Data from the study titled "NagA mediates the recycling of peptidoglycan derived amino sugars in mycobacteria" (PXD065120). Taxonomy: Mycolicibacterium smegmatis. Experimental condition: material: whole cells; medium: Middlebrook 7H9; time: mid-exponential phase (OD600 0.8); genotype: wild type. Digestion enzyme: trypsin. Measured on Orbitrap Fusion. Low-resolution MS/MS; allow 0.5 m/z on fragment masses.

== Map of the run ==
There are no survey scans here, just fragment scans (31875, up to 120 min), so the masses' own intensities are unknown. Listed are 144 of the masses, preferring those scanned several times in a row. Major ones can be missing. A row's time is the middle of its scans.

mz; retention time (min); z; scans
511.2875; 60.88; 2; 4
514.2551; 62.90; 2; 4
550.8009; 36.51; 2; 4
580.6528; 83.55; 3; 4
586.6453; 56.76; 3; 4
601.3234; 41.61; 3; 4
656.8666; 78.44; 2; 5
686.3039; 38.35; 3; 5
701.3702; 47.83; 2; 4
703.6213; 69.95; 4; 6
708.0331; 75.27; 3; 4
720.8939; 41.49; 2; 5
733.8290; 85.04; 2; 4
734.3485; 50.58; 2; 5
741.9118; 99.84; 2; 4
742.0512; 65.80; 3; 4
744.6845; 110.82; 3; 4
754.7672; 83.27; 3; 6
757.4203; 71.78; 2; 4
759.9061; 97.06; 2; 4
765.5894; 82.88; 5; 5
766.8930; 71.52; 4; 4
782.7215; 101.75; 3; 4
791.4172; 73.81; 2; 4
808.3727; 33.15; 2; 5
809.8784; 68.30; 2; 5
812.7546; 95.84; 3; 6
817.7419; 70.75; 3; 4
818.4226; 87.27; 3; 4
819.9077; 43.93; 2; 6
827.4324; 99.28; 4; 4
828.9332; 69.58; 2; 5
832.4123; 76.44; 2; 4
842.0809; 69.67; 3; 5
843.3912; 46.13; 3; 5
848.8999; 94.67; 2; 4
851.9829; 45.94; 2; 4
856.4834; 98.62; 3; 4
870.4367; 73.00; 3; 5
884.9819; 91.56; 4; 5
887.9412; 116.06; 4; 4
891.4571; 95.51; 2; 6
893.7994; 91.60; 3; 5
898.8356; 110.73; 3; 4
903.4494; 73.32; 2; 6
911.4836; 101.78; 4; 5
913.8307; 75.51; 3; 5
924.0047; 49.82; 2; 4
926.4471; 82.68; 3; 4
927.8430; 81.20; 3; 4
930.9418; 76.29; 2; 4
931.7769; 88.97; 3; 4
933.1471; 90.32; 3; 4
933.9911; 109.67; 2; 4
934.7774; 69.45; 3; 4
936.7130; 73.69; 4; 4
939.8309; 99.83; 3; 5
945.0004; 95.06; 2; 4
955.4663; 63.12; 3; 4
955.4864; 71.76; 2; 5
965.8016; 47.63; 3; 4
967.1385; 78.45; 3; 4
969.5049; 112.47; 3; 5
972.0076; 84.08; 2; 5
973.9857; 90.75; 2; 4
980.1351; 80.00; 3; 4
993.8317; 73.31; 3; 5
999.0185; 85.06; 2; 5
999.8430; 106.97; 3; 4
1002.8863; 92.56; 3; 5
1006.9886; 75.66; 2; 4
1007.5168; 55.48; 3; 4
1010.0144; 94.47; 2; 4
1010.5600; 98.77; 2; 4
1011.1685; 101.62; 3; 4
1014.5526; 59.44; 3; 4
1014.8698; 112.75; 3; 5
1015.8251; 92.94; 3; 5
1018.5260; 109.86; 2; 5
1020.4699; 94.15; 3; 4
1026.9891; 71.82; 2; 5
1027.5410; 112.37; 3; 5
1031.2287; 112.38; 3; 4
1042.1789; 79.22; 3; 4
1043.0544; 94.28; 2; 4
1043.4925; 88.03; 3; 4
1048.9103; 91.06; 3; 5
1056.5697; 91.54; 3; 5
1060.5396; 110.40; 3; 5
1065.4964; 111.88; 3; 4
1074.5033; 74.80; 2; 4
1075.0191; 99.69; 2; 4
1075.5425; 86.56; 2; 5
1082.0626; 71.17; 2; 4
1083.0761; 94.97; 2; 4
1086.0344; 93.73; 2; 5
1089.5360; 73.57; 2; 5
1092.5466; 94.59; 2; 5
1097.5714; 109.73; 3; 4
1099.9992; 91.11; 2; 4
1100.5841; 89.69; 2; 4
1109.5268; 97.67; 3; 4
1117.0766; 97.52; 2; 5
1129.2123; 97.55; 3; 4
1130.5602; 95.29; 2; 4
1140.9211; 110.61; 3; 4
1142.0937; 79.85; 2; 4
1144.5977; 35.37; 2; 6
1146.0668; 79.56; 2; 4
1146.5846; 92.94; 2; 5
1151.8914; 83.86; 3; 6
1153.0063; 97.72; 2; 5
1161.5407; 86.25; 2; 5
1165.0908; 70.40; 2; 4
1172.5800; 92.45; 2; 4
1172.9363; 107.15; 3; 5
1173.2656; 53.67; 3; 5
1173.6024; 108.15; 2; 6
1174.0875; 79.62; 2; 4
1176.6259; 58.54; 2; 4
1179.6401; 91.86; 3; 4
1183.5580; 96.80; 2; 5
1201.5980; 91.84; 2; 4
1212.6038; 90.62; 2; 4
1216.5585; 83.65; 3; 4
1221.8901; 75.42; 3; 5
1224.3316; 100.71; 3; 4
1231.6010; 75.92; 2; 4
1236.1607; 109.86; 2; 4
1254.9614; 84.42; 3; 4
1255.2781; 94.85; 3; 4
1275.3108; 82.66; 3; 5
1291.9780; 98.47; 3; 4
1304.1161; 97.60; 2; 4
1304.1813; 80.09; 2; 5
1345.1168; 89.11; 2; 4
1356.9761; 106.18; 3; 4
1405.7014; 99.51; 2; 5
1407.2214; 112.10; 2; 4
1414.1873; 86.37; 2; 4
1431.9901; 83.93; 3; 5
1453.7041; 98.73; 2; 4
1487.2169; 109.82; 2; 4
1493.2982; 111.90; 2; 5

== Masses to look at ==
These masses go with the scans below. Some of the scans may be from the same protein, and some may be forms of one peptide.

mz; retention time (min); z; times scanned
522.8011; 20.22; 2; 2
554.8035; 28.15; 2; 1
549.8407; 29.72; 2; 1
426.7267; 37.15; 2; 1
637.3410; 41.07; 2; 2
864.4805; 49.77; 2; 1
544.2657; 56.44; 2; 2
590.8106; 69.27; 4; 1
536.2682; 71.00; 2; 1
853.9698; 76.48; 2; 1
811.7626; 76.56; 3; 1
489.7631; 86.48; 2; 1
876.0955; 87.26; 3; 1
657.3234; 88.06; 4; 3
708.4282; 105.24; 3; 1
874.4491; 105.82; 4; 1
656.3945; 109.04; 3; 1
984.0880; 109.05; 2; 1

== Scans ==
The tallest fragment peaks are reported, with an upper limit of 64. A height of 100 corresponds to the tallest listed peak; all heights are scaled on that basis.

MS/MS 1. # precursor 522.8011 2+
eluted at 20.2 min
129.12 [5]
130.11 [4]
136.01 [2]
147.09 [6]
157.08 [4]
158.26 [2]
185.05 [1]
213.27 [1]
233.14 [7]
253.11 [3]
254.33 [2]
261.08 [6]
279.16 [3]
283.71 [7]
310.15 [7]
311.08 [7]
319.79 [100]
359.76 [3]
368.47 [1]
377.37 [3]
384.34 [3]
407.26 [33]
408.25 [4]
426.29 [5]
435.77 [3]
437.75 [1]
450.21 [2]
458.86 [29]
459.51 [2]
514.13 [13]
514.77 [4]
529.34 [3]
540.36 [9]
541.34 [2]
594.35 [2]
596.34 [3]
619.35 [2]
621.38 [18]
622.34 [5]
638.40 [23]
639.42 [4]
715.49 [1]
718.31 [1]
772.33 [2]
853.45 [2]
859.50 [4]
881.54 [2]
Assignments:
147.09	y1 +K
310.15	y2 +Y
407.26	y3 +P
619.35	y5 +PD
426.29	b3 +LRR
638.40	b5 +PD
319.79	b5++
129.12	y1-H2O
621.38	b5-NH3
514.13	parent-H2O++
622.34	b5-NH3 M+1
639.42	b5 M+1
Leading candidate: LRRPDPYK
Confidence in the match: 99%

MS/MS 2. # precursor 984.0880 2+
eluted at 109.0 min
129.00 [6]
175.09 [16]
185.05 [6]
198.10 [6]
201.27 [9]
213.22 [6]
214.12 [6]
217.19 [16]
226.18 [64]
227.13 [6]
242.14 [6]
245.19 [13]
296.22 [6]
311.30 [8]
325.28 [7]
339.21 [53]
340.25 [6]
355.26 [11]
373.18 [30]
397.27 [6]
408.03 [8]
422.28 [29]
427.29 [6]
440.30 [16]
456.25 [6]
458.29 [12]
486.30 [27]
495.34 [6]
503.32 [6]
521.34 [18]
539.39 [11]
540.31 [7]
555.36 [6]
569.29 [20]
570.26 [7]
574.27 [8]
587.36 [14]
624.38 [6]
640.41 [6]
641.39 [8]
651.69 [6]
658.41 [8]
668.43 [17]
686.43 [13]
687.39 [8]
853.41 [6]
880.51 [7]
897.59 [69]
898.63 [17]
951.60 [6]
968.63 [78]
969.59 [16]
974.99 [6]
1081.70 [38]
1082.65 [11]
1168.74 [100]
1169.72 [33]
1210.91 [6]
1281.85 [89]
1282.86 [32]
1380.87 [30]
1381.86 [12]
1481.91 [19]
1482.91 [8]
Assignments:
175.09	y1 +R
503.32	y4 +NTI
574.27	y5 +A
897.59	y8 +PLL
968.63	y9 +A
1081.70	y10 +I
1168.74	y11 +S
1281.85	y12 +L
641.39	y12++
1380.87	y13 +V
1481.91	y14 +T
245.19	b2 +FP
373.18	b3 +Q
486.30	b4 +L
587.36	b5 +T
686.43	b6 +V
880.51	y8-NH3
951.60	y9-NH3
355.26	b3-H2O
569.29	b5-H2O
668.43	b6-H2O
217.19	a2
458.29	a4
658.41	a6
898.63	y8 M+1
969.59	y9 M+1
1082.65	y10 M+1
1169.72	y11 M+1
1282.86	y12 M+1
1381.86	y13 M+1
1482.91	y14 M+1
Leading candidate: FPQLTVLSIAPLLANTIR
Confidence in the match: 99%

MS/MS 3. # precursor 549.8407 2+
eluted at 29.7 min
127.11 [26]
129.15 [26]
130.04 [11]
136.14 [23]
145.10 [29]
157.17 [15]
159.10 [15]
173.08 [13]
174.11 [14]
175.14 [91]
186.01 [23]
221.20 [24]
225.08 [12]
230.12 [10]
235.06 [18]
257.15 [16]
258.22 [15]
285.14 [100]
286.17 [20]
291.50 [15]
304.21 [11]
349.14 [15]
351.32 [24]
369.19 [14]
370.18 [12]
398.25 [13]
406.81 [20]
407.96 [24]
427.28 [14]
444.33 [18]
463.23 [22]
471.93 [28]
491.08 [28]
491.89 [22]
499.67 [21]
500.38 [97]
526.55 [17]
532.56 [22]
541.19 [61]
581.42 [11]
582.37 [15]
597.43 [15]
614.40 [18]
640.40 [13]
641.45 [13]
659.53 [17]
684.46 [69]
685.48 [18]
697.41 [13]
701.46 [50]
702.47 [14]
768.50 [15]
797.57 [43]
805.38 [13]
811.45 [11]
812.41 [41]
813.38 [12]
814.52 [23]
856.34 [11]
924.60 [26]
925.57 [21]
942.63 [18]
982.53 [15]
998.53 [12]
Assignments:
175.14	y1 +R
444.33	y3 +IR
614.40	y5 +AV
701.46	y6 +S
351.32	y6++
814.52	y7 +I
407.96	y7++
942.63	y8 +Q
471.93	y8++
500.38	y9++ +G
285.14	b3 +VGQ
398.25	b4 +I
768.50	b8
924.60	b9 +R
427.28	y3-NH3
597.43	y5-NH3
684.46	y6-NH3
129.15	a2
257.15	a3
157.17	b2 or y1-H2O
541.19	parent-H2O++
685.48	y6-NH3 M+1
702.47	y6 M+1
Leading candidate: VGQISAVIRR
Confidence in the match: 99%

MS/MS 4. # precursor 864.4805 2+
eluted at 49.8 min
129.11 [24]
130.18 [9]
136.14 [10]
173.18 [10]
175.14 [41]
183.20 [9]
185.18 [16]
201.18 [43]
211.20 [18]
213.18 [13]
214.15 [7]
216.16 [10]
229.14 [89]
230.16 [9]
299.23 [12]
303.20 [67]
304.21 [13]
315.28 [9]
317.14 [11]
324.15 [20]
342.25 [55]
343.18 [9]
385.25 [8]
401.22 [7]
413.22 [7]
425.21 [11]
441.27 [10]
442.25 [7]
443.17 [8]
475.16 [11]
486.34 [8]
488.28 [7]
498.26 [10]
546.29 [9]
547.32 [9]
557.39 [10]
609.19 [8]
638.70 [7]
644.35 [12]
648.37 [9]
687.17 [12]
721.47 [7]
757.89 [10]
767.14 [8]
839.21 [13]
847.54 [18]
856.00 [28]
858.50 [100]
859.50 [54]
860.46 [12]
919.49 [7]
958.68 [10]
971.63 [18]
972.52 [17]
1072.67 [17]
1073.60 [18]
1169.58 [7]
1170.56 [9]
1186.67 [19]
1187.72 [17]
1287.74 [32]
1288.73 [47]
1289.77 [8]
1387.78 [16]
Assignments:
175.14	y1 +R
303.20	y2 +K
547.32	y4 +ED
648.37	y5 +T
858.50	y7 +PI
971.63	y8 +L
486.34	y8++
1072.67	y9 +T
1186.67	y10 +N
1287.74	y11 +T
644.35	y11++
229.14	b2 +EV
342.25	b3 +I
441.27	b4 +V
401.22	y3-NH3
1169.58	y10-NH3
211.20	b2-H2O
324.15	b3-H2O
201.18	a2
413.22	a4
859.50	y7 M+1
1187.72	y10 M+1
Leading candidate: EVIVTNTLPITEDKR
Confidence in the match: 99%

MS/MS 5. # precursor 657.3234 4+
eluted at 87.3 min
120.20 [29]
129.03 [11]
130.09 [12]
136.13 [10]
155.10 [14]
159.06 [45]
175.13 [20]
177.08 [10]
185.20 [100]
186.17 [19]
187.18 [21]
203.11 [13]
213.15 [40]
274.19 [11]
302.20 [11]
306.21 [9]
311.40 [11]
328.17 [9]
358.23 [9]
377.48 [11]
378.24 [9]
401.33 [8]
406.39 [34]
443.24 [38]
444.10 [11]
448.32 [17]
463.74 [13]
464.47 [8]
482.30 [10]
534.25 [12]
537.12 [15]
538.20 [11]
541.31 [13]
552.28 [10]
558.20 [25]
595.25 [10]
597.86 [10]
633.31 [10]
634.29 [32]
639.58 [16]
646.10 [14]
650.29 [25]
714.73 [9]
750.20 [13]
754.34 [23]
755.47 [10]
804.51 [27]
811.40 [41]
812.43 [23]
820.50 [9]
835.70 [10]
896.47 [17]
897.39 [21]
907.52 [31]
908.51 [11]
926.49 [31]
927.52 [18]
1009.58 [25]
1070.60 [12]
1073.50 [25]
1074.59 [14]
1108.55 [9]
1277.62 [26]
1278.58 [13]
Assignments:
175.13	y1 +R
306.21	y2 +M
443.24	y3 +H
558.20	y4 +D
754.34	y6 +PV
811.40	y7 +G
406.39	y7++
926.49	y8 +D
1073.50	y9 +F
1277.62	y11 +GF
639.58	y11++
213.15	b2 +IV
1108.55	b10
185.20	a2
120.20	F immonium
444.10	y3 M+1
755.47	y6 M+1
812.43	y7 M+1
927.52	y8 M+1
1074.59	y9 M+1
1278.58	y11 M+1
Leading candidate: IVSVDLHTDQIQGFFDGPVDHMR
Confidence in the match: 99%

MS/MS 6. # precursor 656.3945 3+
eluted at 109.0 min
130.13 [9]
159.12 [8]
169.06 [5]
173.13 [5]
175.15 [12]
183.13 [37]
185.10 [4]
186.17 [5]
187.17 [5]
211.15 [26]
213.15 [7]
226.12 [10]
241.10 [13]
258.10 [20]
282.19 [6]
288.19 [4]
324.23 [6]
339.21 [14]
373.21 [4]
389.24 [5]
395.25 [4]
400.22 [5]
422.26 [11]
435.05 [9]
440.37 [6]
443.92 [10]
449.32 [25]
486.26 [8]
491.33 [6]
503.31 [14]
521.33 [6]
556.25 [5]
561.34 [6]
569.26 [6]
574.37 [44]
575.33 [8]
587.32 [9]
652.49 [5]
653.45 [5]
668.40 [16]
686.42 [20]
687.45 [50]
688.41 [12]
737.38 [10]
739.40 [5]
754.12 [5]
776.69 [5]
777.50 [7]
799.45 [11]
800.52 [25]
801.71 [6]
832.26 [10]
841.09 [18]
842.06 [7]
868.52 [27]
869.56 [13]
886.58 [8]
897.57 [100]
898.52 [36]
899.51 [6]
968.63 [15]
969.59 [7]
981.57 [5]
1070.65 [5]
The same neutral mass as scan 2, in a different charge state and at about the same time. The peaks in common include that scan's b4, b5, b6, y1, y4, y5, y8 and y9.
Assignments:
175.15	y1 +R
288.19	y2 +I
389.24	y3 +T
503.31	y4 +N
574.37	y5 +A
687.45	y6 +L
800.52	y7 +L
897.57	y8 +P
449.32	y8++
968.63	y9 +A
373.21	b3 +FPQ
486.26	b4 +L
587.32	b5 +T
686.42	b6 +V
799.45	b7 +L
886.58	b8 +S
443.92	b8++
1070.65	b10 +IA
556.25	y5-H2O
569.26	b5-H2O
668.40	b6-H2O
868.52	b8-H2O
981.57	b9-H2O
491.33	b9-H2O++
575.33	y5 M+1
688.41	y6 M+1
801.71	y7 M+1
869.56	b8-H2O M+1
898.52	y8 M+1
969.59	y9 M+1
Leading candidate: FPQLTVLSIAPLLANTIR
Confidence in the match: 99%

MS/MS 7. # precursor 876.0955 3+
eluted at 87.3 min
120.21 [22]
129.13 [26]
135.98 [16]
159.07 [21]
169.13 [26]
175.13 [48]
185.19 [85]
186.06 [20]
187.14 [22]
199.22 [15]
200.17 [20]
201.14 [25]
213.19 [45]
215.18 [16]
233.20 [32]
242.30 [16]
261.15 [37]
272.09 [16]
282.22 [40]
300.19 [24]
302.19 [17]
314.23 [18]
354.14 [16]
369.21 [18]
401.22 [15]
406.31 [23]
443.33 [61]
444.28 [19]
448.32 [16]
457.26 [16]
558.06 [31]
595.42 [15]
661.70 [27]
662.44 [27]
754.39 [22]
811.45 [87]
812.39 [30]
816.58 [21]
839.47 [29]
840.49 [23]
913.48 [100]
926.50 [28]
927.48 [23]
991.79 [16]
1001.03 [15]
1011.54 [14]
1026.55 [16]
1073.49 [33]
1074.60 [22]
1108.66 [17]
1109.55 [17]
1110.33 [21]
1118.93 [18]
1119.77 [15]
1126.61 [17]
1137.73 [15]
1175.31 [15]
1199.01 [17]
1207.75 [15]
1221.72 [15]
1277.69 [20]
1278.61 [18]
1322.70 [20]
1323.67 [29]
Same neutral mass as scan 5, in a different charge state and at about the same time. Recurring here: scan 5's y1, y3, y6, y7, y7++, y8, y9 and y11.
Assignments:
175.13	y1 +R
443.33	y3 +HM
754.39	y6 +PVD
811.45	y7 +G
406.31	y7++
926.50	y8 +D
1073.49	y9 +F
1277.69	y11 +GF
1207.75	y21++
213.19	b2 +IV
300.19	b3 +S
1108.66	b10
1221.72	b11 +I
282.22	b3-H2O
185.19	a2
120.21	F immonium
444.28	y3 M+1
812.39	y7 M+1
1074.60	y9 M+1
1278.61	y11 M+1
Leading candidate: IVSVDLHTDQIQGFFDGPVDHMR
Confidence in the match: 99%

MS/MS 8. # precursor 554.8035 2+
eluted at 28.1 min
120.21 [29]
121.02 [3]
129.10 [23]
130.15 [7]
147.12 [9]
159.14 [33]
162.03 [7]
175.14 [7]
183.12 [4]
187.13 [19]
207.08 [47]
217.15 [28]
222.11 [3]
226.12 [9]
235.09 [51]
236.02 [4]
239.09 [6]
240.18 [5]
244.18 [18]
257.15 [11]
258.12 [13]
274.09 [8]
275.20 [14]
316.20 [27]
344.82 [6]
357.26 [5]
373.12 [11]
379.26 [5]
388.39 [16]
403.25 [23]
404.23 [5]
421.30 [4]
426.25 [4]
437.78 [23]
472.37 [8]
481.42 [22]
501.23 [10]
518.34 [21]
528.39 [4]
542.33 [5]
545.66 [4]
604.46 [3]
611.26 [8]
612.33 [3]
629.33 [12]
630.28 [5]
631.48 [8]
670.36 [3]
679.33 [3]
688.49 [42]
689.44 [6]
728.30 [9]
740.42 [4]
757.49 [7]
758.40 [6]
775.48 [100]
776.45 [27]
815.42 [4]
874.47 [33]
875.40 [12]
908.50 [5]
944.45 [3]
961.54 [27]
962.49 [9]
Assignments:
147.12	y1 +K
275.20	y2 +Q
518.34	y4 +DK
631.48	y5 +I
688.49	y6 +G
344.82	y6++
775.48	y7 +S
388.39	y7++
874.47	y8 +V
437.78	y8++
961.54	y9 +S
481.42	y9++
235.09	b2 +FS
421.30	b4 +VS
129.10	y1-H2O
257.15	y2-H2O
258.12	y2-NH3
501.23	y4-NH3
670.36	y6-H2O
757.49	y7-H2O
217.15	b2-H2O
316.20	b3-H2O
207.08	a2
403.25	y3 or b4-H2O
689.44	y6 M+1
776.45	y7 M+1
875.40	y8 M+1
Leading candidate: FSVSGIDKQK
Confidence in the match: 99%

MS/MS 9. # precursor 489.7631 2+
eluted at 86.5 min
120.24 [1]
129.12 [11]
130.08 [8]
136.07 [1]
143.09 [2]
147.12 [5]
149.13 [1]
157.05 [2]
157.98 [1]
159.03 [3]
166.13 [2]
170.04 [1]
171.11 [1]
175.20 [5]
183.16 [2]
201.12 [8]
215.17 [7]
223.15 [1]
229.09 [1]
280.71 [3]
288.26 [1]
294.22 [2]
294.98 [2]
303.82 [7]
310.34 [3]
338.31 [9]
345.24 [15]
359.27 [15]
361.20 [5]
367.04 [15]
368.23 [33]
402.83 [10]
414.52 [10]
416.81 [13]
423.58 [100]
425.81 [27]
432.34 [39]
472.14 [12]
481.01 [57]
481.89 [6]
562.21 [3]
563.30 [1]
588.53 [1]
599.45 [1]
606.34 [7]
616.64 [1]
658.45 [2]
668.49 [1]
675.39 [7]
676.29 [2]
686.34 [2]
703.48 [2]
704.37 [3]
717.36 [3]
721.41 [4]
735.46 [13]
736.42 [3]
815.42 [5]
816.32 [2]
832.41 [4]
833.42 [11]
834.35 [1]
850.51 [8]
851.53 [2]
Assignments:
147.12	y1 +K
345.24	b3 +GTW
832.41	b7
416.81	b7++
129.12	y1-H2O
815.42	b7-NH3
481.01	parent-H2O++
816.32	b7-NH3 M+1
Leading candidate: GTWAM(ox)IRK
Confidence in the match: 45%
Competing matches: another sequence or form [55%]

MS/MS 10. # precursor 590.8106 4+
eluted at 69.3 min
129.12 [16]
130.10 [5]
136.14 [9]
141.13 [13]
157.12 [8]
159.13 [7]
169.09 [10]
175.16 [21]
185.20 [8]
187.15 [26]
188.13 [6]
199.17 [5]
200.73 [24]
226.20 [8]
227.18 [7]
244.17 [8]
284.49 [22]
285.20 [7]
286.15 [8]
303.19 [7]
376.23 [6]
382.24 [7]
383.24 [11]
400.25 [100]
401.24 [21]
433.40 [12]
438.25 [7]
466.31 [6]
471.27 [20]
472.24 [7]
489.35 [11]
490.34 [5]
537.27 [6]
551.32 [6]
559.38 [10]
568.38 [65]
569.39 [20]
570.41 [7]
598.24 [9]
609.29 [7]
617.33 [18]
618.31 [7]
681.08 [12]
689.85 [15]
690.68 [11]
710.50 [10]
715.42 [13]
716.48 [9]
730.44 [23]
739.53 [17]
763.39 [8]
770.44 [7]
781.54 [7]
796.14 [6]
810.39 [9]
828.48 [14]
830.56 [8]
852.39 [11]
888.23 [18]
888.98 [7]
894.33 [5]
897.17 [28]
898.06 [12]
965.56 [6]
Assignments:
175.16	y1 +R
303.19	y2 +Q
400.25	y3 +P
200.73	y3++
471.27	y4 +A
568.38	y5 +P
770.44	y7 +SD
710.50	y14++
715.42	b7
828.48	b8 +I
689.85	b14++
739.53	b15++ +V
796.14	b16++ +L
897.17	b18++ +SD
157.12	y1-H2O
286.15	y2-NH3
382.24	y3-H2O
383.24	y3-NH3
551.32	y5-NH3
965.56	y9-NH3
598.24	b6-H2O
810.39	b8-H2O
730.44	b15-H2O++
830.56	b17-H2O++
888.23	b18-H2O++
401.24	y3 M+1
472.24	y4 M+1
569.39	y5 M+1
Leading candidate: EDGAKDVIIAATHGVLSDPAPQR
Confidence in the match: 99%

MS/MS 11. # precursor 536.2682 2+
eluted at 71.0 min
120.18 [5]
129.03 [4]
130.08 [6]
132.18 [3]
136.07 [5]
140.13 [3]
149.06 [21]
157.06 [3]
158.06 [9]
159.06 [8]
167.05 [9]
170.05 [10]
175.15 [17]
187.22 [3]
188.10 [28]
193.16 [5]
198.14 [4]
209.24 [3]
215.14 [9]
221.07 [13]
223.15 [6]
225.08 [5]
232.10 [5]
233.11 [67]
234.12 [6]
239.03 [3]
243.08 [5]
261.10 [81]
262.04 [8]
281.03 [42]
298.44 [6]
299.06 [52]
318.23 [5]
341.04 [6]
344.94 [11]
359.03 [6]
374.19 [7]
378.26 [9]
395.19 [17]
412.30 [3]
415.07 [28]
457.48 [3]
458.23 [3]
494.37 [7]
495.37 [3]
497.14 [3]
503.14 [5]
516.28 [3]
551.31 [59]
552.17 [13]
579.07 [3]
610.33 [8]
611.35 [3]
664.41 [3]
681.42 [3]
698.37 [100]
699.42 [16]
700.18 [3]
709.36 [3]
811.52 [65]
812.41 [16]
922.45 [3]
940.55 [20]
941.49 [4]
Assignments:
175.15	y1 +R
395.19	y3 +GY
494.37	y4 +V
551.31	y5 +G
698.37	y6 +F
811.52	y7 +I
940.55	y8 +E
261.10	b2 +ME
374.19	b3 +I
157.06	y1-H2O
158.06	y1-NH3
378.26	y3-NH3
681.42	y6-NH3
922.45	y8-H2O
243.08	b2-H2O
233.11	a2
120.18	F immonium
136.07	Y immonium
495.37	y4 M+1
552.17	y5 M+1
699.42	y6 M+1
812.41	y7 M+1
941.49	y8 M+1
Leading candidate: MEIFGVGYR
Confidence in the match: 98%

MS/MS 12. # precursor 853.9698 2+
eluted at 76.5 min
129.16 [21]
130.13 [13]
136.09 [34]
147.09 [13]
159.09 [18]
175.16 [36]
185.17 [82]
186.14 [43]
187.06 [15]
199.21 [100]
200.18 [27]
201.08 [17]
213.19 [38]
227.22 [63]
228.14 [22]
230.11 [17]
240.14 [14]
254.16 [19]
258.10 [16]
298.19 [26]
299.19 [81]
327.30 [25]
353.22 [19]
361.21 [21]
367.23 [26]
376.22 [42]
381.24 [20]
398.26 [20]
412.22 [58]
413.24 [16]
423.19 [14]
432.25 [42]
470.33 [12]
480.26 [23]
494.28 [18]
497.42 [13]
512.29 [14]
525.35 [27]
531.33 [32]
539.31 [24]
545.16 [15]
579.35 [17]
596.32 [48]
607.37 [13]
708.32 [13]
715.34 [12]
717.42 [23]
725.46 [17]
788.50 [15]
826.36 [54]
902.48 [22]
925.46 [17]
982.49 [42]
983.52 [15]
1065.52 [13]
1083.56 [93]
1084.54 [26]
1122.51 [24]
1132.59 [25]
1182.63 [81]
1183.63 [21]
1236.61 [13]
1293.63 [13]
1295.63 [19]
Assignments:
147.09	y1 +K
376.22	y3 +TQ
539.31	y4 +Y
596.32	y5 +G
826.36	y7 +TE
925.46	y8 +V
982.49	y9 +G
1083.56	y10 +T
1182.63	y11 +V
1295.63	y12 +L
227.22	b2 +LI
298.19	b3 +A
412.22	b4 +N
525.35	b5 +L
725.46	b7 +VT
129.16	y1-H2O
258.10	y2-NH3
579.35	y5-NH3
1065.52	y10-H2O
607.37	b6-NH3
199.21	a2
497.42	a5
708.32	y6-NH3 or b7-NH3
136.09	Y immonium
413.24	b4 M+1
983.52	y9 M+1
1084.54	y10 M+1
1183.63	y11 M+1
Leading candidate: LIANLVTGVTEGYTQK
Confidence in the match: 99%

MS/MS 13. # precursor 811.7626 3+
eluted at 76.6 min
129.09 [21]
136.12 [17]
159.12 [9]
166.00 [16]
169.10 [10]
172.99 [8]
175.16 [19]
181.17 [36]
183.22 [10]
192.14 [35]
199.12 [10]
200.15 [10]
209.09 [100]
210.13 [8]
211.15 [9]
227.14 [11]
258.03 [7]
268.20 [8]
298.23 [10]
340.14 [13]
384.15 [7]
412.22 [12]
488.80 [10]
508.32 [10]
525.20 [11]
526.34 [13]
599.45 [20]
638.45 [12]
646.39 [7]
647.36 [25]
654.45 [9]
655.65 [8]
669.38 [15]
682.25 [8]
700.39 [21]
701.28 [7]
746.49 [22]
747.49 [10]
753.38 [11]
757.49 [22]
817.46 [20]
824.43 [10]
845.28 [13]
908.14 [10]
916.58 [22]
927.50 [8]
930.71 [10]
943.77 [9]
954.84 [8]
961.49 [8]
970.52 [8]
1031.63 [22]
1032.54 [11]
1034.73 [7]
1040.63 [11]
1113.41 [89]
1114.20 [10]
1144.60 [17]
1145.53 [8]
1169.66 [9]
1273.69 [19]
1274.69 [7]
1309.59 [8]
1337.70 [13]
Assignments:
175.16	y1 +R
647.36	y6
746.49	y7 +V
817.46	y8 +A
916.58	y9 +V
1031.63	y10 +D
1144.60	y11 +L
1273.69	y12 +E
908.14	y17++
943.77	y18++ +A
1113.41	y21++ +PEL
209.09	b2 +AH
961.49	b9
181.17	a2
747.49	y7 M+1
1145.53	y11 M+1
1274.69	y12 M+1
Leading candidate: AHPELADQVAKELDVAVTAQTAR
Confidence in the match: 99%

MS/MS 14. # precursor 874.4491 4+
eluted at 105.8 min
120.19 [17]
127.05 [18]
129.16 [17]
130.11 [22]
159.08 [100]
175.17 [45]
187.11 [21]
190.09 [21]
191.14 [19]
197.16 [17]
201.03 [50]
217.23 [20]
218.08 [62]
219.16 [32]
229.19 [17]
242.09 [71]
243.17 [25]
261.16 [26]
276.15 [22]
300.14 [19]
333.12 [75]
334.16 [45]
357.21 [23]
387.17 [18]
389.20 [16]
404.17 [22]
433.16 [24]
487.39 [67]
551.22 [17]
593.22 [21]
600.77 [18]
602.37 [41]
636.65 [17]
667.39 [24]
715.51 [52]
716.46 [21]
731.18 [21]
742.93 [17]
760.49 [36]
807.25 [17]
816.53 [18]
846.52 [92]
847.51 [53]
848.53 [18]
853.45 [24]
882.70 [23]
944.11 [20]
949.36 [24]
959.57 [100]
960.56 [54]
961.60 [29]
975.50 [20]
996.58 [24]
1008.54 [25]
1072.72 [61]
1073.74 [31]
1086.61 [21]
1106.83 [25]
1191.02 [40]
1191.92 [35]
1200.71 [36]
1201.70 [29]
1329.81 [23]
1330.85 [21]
Assignments:
175.17	y1 +R
487.39	y4 +ALK
602.37	y5 +D
715.51	y6 +I
846.52	y7 +M
959.57	y8 +I
1072.72	y9 +L
1200.71	y10 +Q
1329.81	y11 +E
731.18	y12++ +M
1106.83	y18++
1191.02	y20++ +PA
949.36	y24+++
218.08	b2 +GC(cam)
333.12	b3 +D
404.17	b4 +A
551.22	b5 +F
276.15	b5++
190.09	a2
120.19	F immonium
159.08	W immonium
716.46	y6 M+1
847.51	y7 M+1
960.56	y8 M+1
1073.74	y9 M+1
1201.70	y10 M+1
1330.85	y11 M+1
Leading candidate: GC(cam)DAFVLQSHPAPLNQWLMEQLIMIDALKR
Confidence in the match: 99%

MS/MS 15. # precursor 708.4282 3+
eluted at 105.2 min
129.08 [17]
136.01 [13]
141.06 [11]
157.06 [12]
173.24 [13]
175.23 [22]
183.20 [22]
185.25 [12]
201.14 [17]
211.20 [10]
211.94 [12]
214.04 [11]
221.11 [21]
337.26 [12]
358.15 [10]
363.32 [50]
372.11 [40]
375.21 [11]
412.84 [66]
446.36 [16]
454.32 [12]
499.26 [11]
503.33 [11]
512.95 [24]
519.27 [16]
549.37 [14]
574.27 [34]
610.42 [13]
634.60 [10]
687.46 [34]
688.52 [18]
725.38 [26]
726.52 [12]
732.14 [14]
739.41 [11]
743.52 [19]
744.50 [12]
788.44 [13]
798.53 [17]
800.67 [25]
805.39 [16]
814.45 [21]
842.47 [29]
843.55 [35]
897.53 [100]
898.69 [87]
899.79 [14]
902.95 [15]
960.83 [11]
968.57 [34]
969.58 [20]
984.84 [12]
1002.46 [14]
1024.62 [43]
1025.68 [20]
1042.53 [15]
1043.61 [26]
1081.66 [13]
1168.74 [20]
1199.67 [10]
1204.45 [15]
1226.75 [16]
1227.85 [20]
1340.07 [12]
Relative to scan 6, the neutral mass is about 156.10 Da heavier. Shared peaks include scan 6's y1, y4, y5, y6, y7, y8 and y9. Shifted by that mass: scan 6's b5 to 743.52 (b6 here), b6 to 842.47 (b7 here), b8 to 1042.53 (b9 here), b10 to 1226.75 (b11 here).
Assignments:
175.23	y1 +R
503.33	y4 +NTI
574.27	y5 +A
687.46	y6 +L
800.67	y7 +L
897.53	y8 +P
968.57	y9 +A
1081.66	y10 +I
1168.74	y11 +S
201.14	b3++ +RFP
743.52	b6 +QLT
842.47	b7 +V
1042.53	b9 +LS
1226.75	b11 +IA
157.06	y1-H2O
725.38	b6-H2O
1024.62	b9-H2O
512.95	b9-H2O++
129.08	a1
688.52	y6 M+1
726.52	b6-H2O M+1
969.58	y9 M+1
1025.68	b9-H2O M+1
Leading candidate: RFPQLTVLSIAPLLANTIR
Confidence in the match: 99%

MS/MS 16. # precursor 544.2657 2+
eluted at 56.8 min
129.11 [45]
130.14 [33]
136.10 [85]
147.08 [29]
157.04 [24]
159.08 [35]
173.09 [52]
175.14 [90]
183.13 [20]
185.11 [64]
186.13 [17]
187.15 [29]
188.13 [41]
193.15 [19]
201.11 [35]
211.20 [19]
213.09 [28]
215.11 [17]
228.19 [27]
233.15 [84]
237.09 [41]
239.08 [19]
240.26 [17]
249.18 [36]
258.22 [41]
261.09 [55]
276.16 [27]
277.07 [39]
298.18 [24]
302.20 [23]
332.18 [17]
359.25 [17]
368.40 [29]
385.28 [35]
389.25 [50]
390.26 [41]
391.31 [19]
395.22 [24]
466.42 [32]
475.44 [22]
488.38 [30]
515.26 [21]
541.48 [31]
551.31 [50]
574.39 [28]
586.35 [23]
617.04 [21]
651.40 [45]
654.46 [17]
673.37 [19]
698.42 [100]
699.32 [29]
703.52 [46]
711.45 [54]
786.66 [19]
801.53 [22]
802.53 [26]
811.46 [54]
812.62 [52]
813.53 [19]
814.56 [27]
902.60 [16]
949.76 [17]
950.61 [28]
Relative to scan 11, the neutral mass is about 16.00 Da heavier. The peaks in common include that scan's y1, y3, y5, y6 and y7. Moved by the same mass: scan 11's b2 to 277.07.
Assignments:
175.14	y1 +R
395.22	y3 +GY
551.31	y5 +GV
276.16	y5++
698.42	y6 +F
811.46	y7 +I
277.07	b2 +M(ox)E
157.04	y1-H2O
249.18	a2
136.10	Y immonium
699.32	y6 M+1
Leading candidate: M(ox)EIFGVGYR
Confidence in the match: 99%

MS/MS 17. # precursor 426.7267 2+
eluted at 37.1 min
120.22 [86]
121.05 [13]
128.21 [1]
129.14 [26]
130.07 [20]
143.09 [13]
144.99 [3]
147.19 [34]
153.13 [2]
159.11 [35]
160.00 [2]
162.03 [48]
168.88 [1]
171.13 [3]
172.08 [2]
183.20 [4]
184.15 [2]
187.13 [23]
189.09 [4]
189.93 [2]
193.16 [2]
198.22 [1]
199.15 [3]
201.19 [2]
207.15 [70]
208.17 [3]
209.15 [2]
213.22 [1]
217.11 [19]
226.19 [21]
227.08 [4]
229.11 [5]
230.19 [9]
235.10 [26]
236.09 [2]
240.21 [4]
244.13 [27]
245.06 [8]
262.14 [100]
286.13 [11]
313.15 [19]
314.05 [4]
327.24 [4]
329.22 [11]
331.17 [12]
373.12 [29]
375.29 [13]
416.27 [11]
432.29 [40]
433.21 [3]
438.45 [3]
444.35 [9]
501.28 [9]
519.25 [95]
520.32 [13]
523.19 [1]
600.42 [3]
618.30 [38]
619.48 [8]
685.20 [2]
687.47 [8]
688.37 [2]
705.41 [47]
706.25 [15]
Against scan 8, the neutral mass is about 256.15 Da lighter. The peaks in common include scan 8's b2 and y1. Shifted by that mass: scan 8's y4 to 262.14 (y2 here), y5 to 375.29 (y3 here), y6 to 432.29 (y4 here), y7 to 519.25 (y5 here), y8 to 618.30 (y6 here).
Assignments:
147.19	y1 +K
262.14	y2 +D
375.29	y3 +I
432.29	y4 +G
519.25	y5 +S
618.30	y6 +V
705.41	y7 +S
235.10	b2 +FS
129.14	y1-H2O
244.13	y2-H2O
501.28	y5-H2O
600.42	y6-H2O
217.11	b2-H2O
207.15	a2
433.21	y4 M+1
520.32	y5 M+1
619.48	y6 M+1
Leading candidate: FSVSGIDK
Confidence in the match: 99%

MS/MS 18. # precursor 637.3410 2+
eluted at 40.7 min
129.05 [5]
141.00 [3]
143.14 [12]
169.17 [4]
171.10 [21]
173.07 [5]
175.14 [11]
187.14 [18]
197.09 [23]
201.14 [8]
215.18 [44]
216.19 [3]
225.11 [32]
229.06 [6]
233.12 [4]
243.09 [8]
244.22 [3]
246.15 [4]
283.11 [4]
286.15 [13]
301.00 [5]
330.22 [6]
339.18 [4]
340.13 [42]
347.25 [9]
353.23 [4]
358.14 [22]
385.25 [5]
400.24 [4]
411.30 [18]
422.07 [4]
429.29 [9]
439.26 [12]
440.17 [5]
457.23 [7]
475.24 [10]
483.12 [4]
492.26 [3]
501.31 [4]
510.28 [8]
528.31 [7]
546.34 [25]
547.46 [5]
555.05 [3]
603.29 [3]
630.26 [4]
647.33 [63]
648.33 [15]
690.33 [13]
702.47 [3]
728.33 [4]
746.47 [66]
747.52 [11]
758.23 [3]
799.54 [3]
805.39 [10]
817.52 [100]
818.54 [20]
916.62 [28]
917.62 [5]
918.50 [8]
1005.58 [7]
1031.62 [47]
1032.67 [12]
Compared with scan 13, this peptide measures about 1159.60 Da lighter. The peaks in common include that scan's y1, y6, y7, y8, y9 and y10.
Assignments:
175.14	y1 +R
246.15	y2 +A
347.25	y3 +T
475.24	y4 +Q
546.34	y5 +A
647.33	y6 +T
746.47	y7 +V
817.52	y8 +A
916.62	y9 +V
1031.62	y10 +D
243.09	b2 +EL
358.14	b3 +D
457.23	b4 +V
728.33	b7 +AVT
630.26	y6-NH3
225.11	b2-H2O
340.13	b3-H2O
439.26	b4-H2O
510.28	b5-H2O
215.18	a2
429.29	a4
440.17	b4-H2O M+1
547.46	y5 M+1
648.33	y6 M+1
747.52	y7 M+1
818.54	y8 M+1
917.62	y9 M+1
1032.67	y10 M+1
Leading candidate: ELDVAVTAQTAR
Confidence in the match: 99%

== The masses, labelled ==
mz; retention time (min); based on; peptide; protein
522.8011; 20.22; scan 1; LRRPDPYK; rplF
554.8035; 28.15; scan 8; FSVSGIDKQK; rplF
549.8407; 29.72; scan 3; VGQISAVIRR; rplF
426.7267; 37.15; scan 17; FSVSGIDK; rplF
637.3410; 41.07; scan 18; ELDVAVTAQTAR; prs
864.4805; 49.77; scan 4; EVIVTNTLPITEDKR; prs
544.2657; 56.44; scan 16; M(ox)EIFGVGYR; rplF
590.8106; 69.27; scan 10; EDGAKDVIIAATHGVLSDPAPQR; prs
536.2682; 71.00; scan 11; MEIFGVGYR; rplF
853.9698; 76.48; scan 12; LIANLVTGVTEGYTQK; rplF
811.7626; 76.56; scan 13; AHPELADQVAKELDVAVTAQTAR; prs
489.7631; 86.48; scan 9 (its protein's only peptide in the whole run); GTWAM(ox)IRK (only a guess); Metal-dependent hydrolase (I7GA74), if the peptide is right (rests on one peptide)
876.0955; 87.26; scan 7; IVSVDLHTDQIQGFFDGPVDHMR; prs
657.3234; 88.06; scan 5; IVSVDLHTDQIQGFFDGPVDHMR; prs
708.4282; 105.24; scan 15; RFPQLTVLSIAPLLANTIR; prs
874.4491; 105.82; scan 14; GC(cam)DAFVLQSHPAPLNQWLMEQLIMIDALKR; prs
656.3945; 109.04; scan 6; FPQLTVLSIAPLLANTIR; prs
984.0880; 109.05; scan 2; FPQLTVLSIAPLLANTIR; prs

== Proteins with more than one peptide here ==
- Scans 1, 3, 8, 11, 12, 16 and 17: 6 peptides of Large ribosomal subunit protein uL6 (rplF, A0QSG4). These scans cover residues 72-96 and 132-159 of its 179 residues.
- Scans 2, 4, 5, 6, 7, 10, 13, 14, 15 and 18: 8 peptides of Ribose-phosphate pyrophosphokinase (prs, I7FK71). These scans cover residues 19-41, 58-87, 132-154, 248-270 and 278-310 of its 326 residues.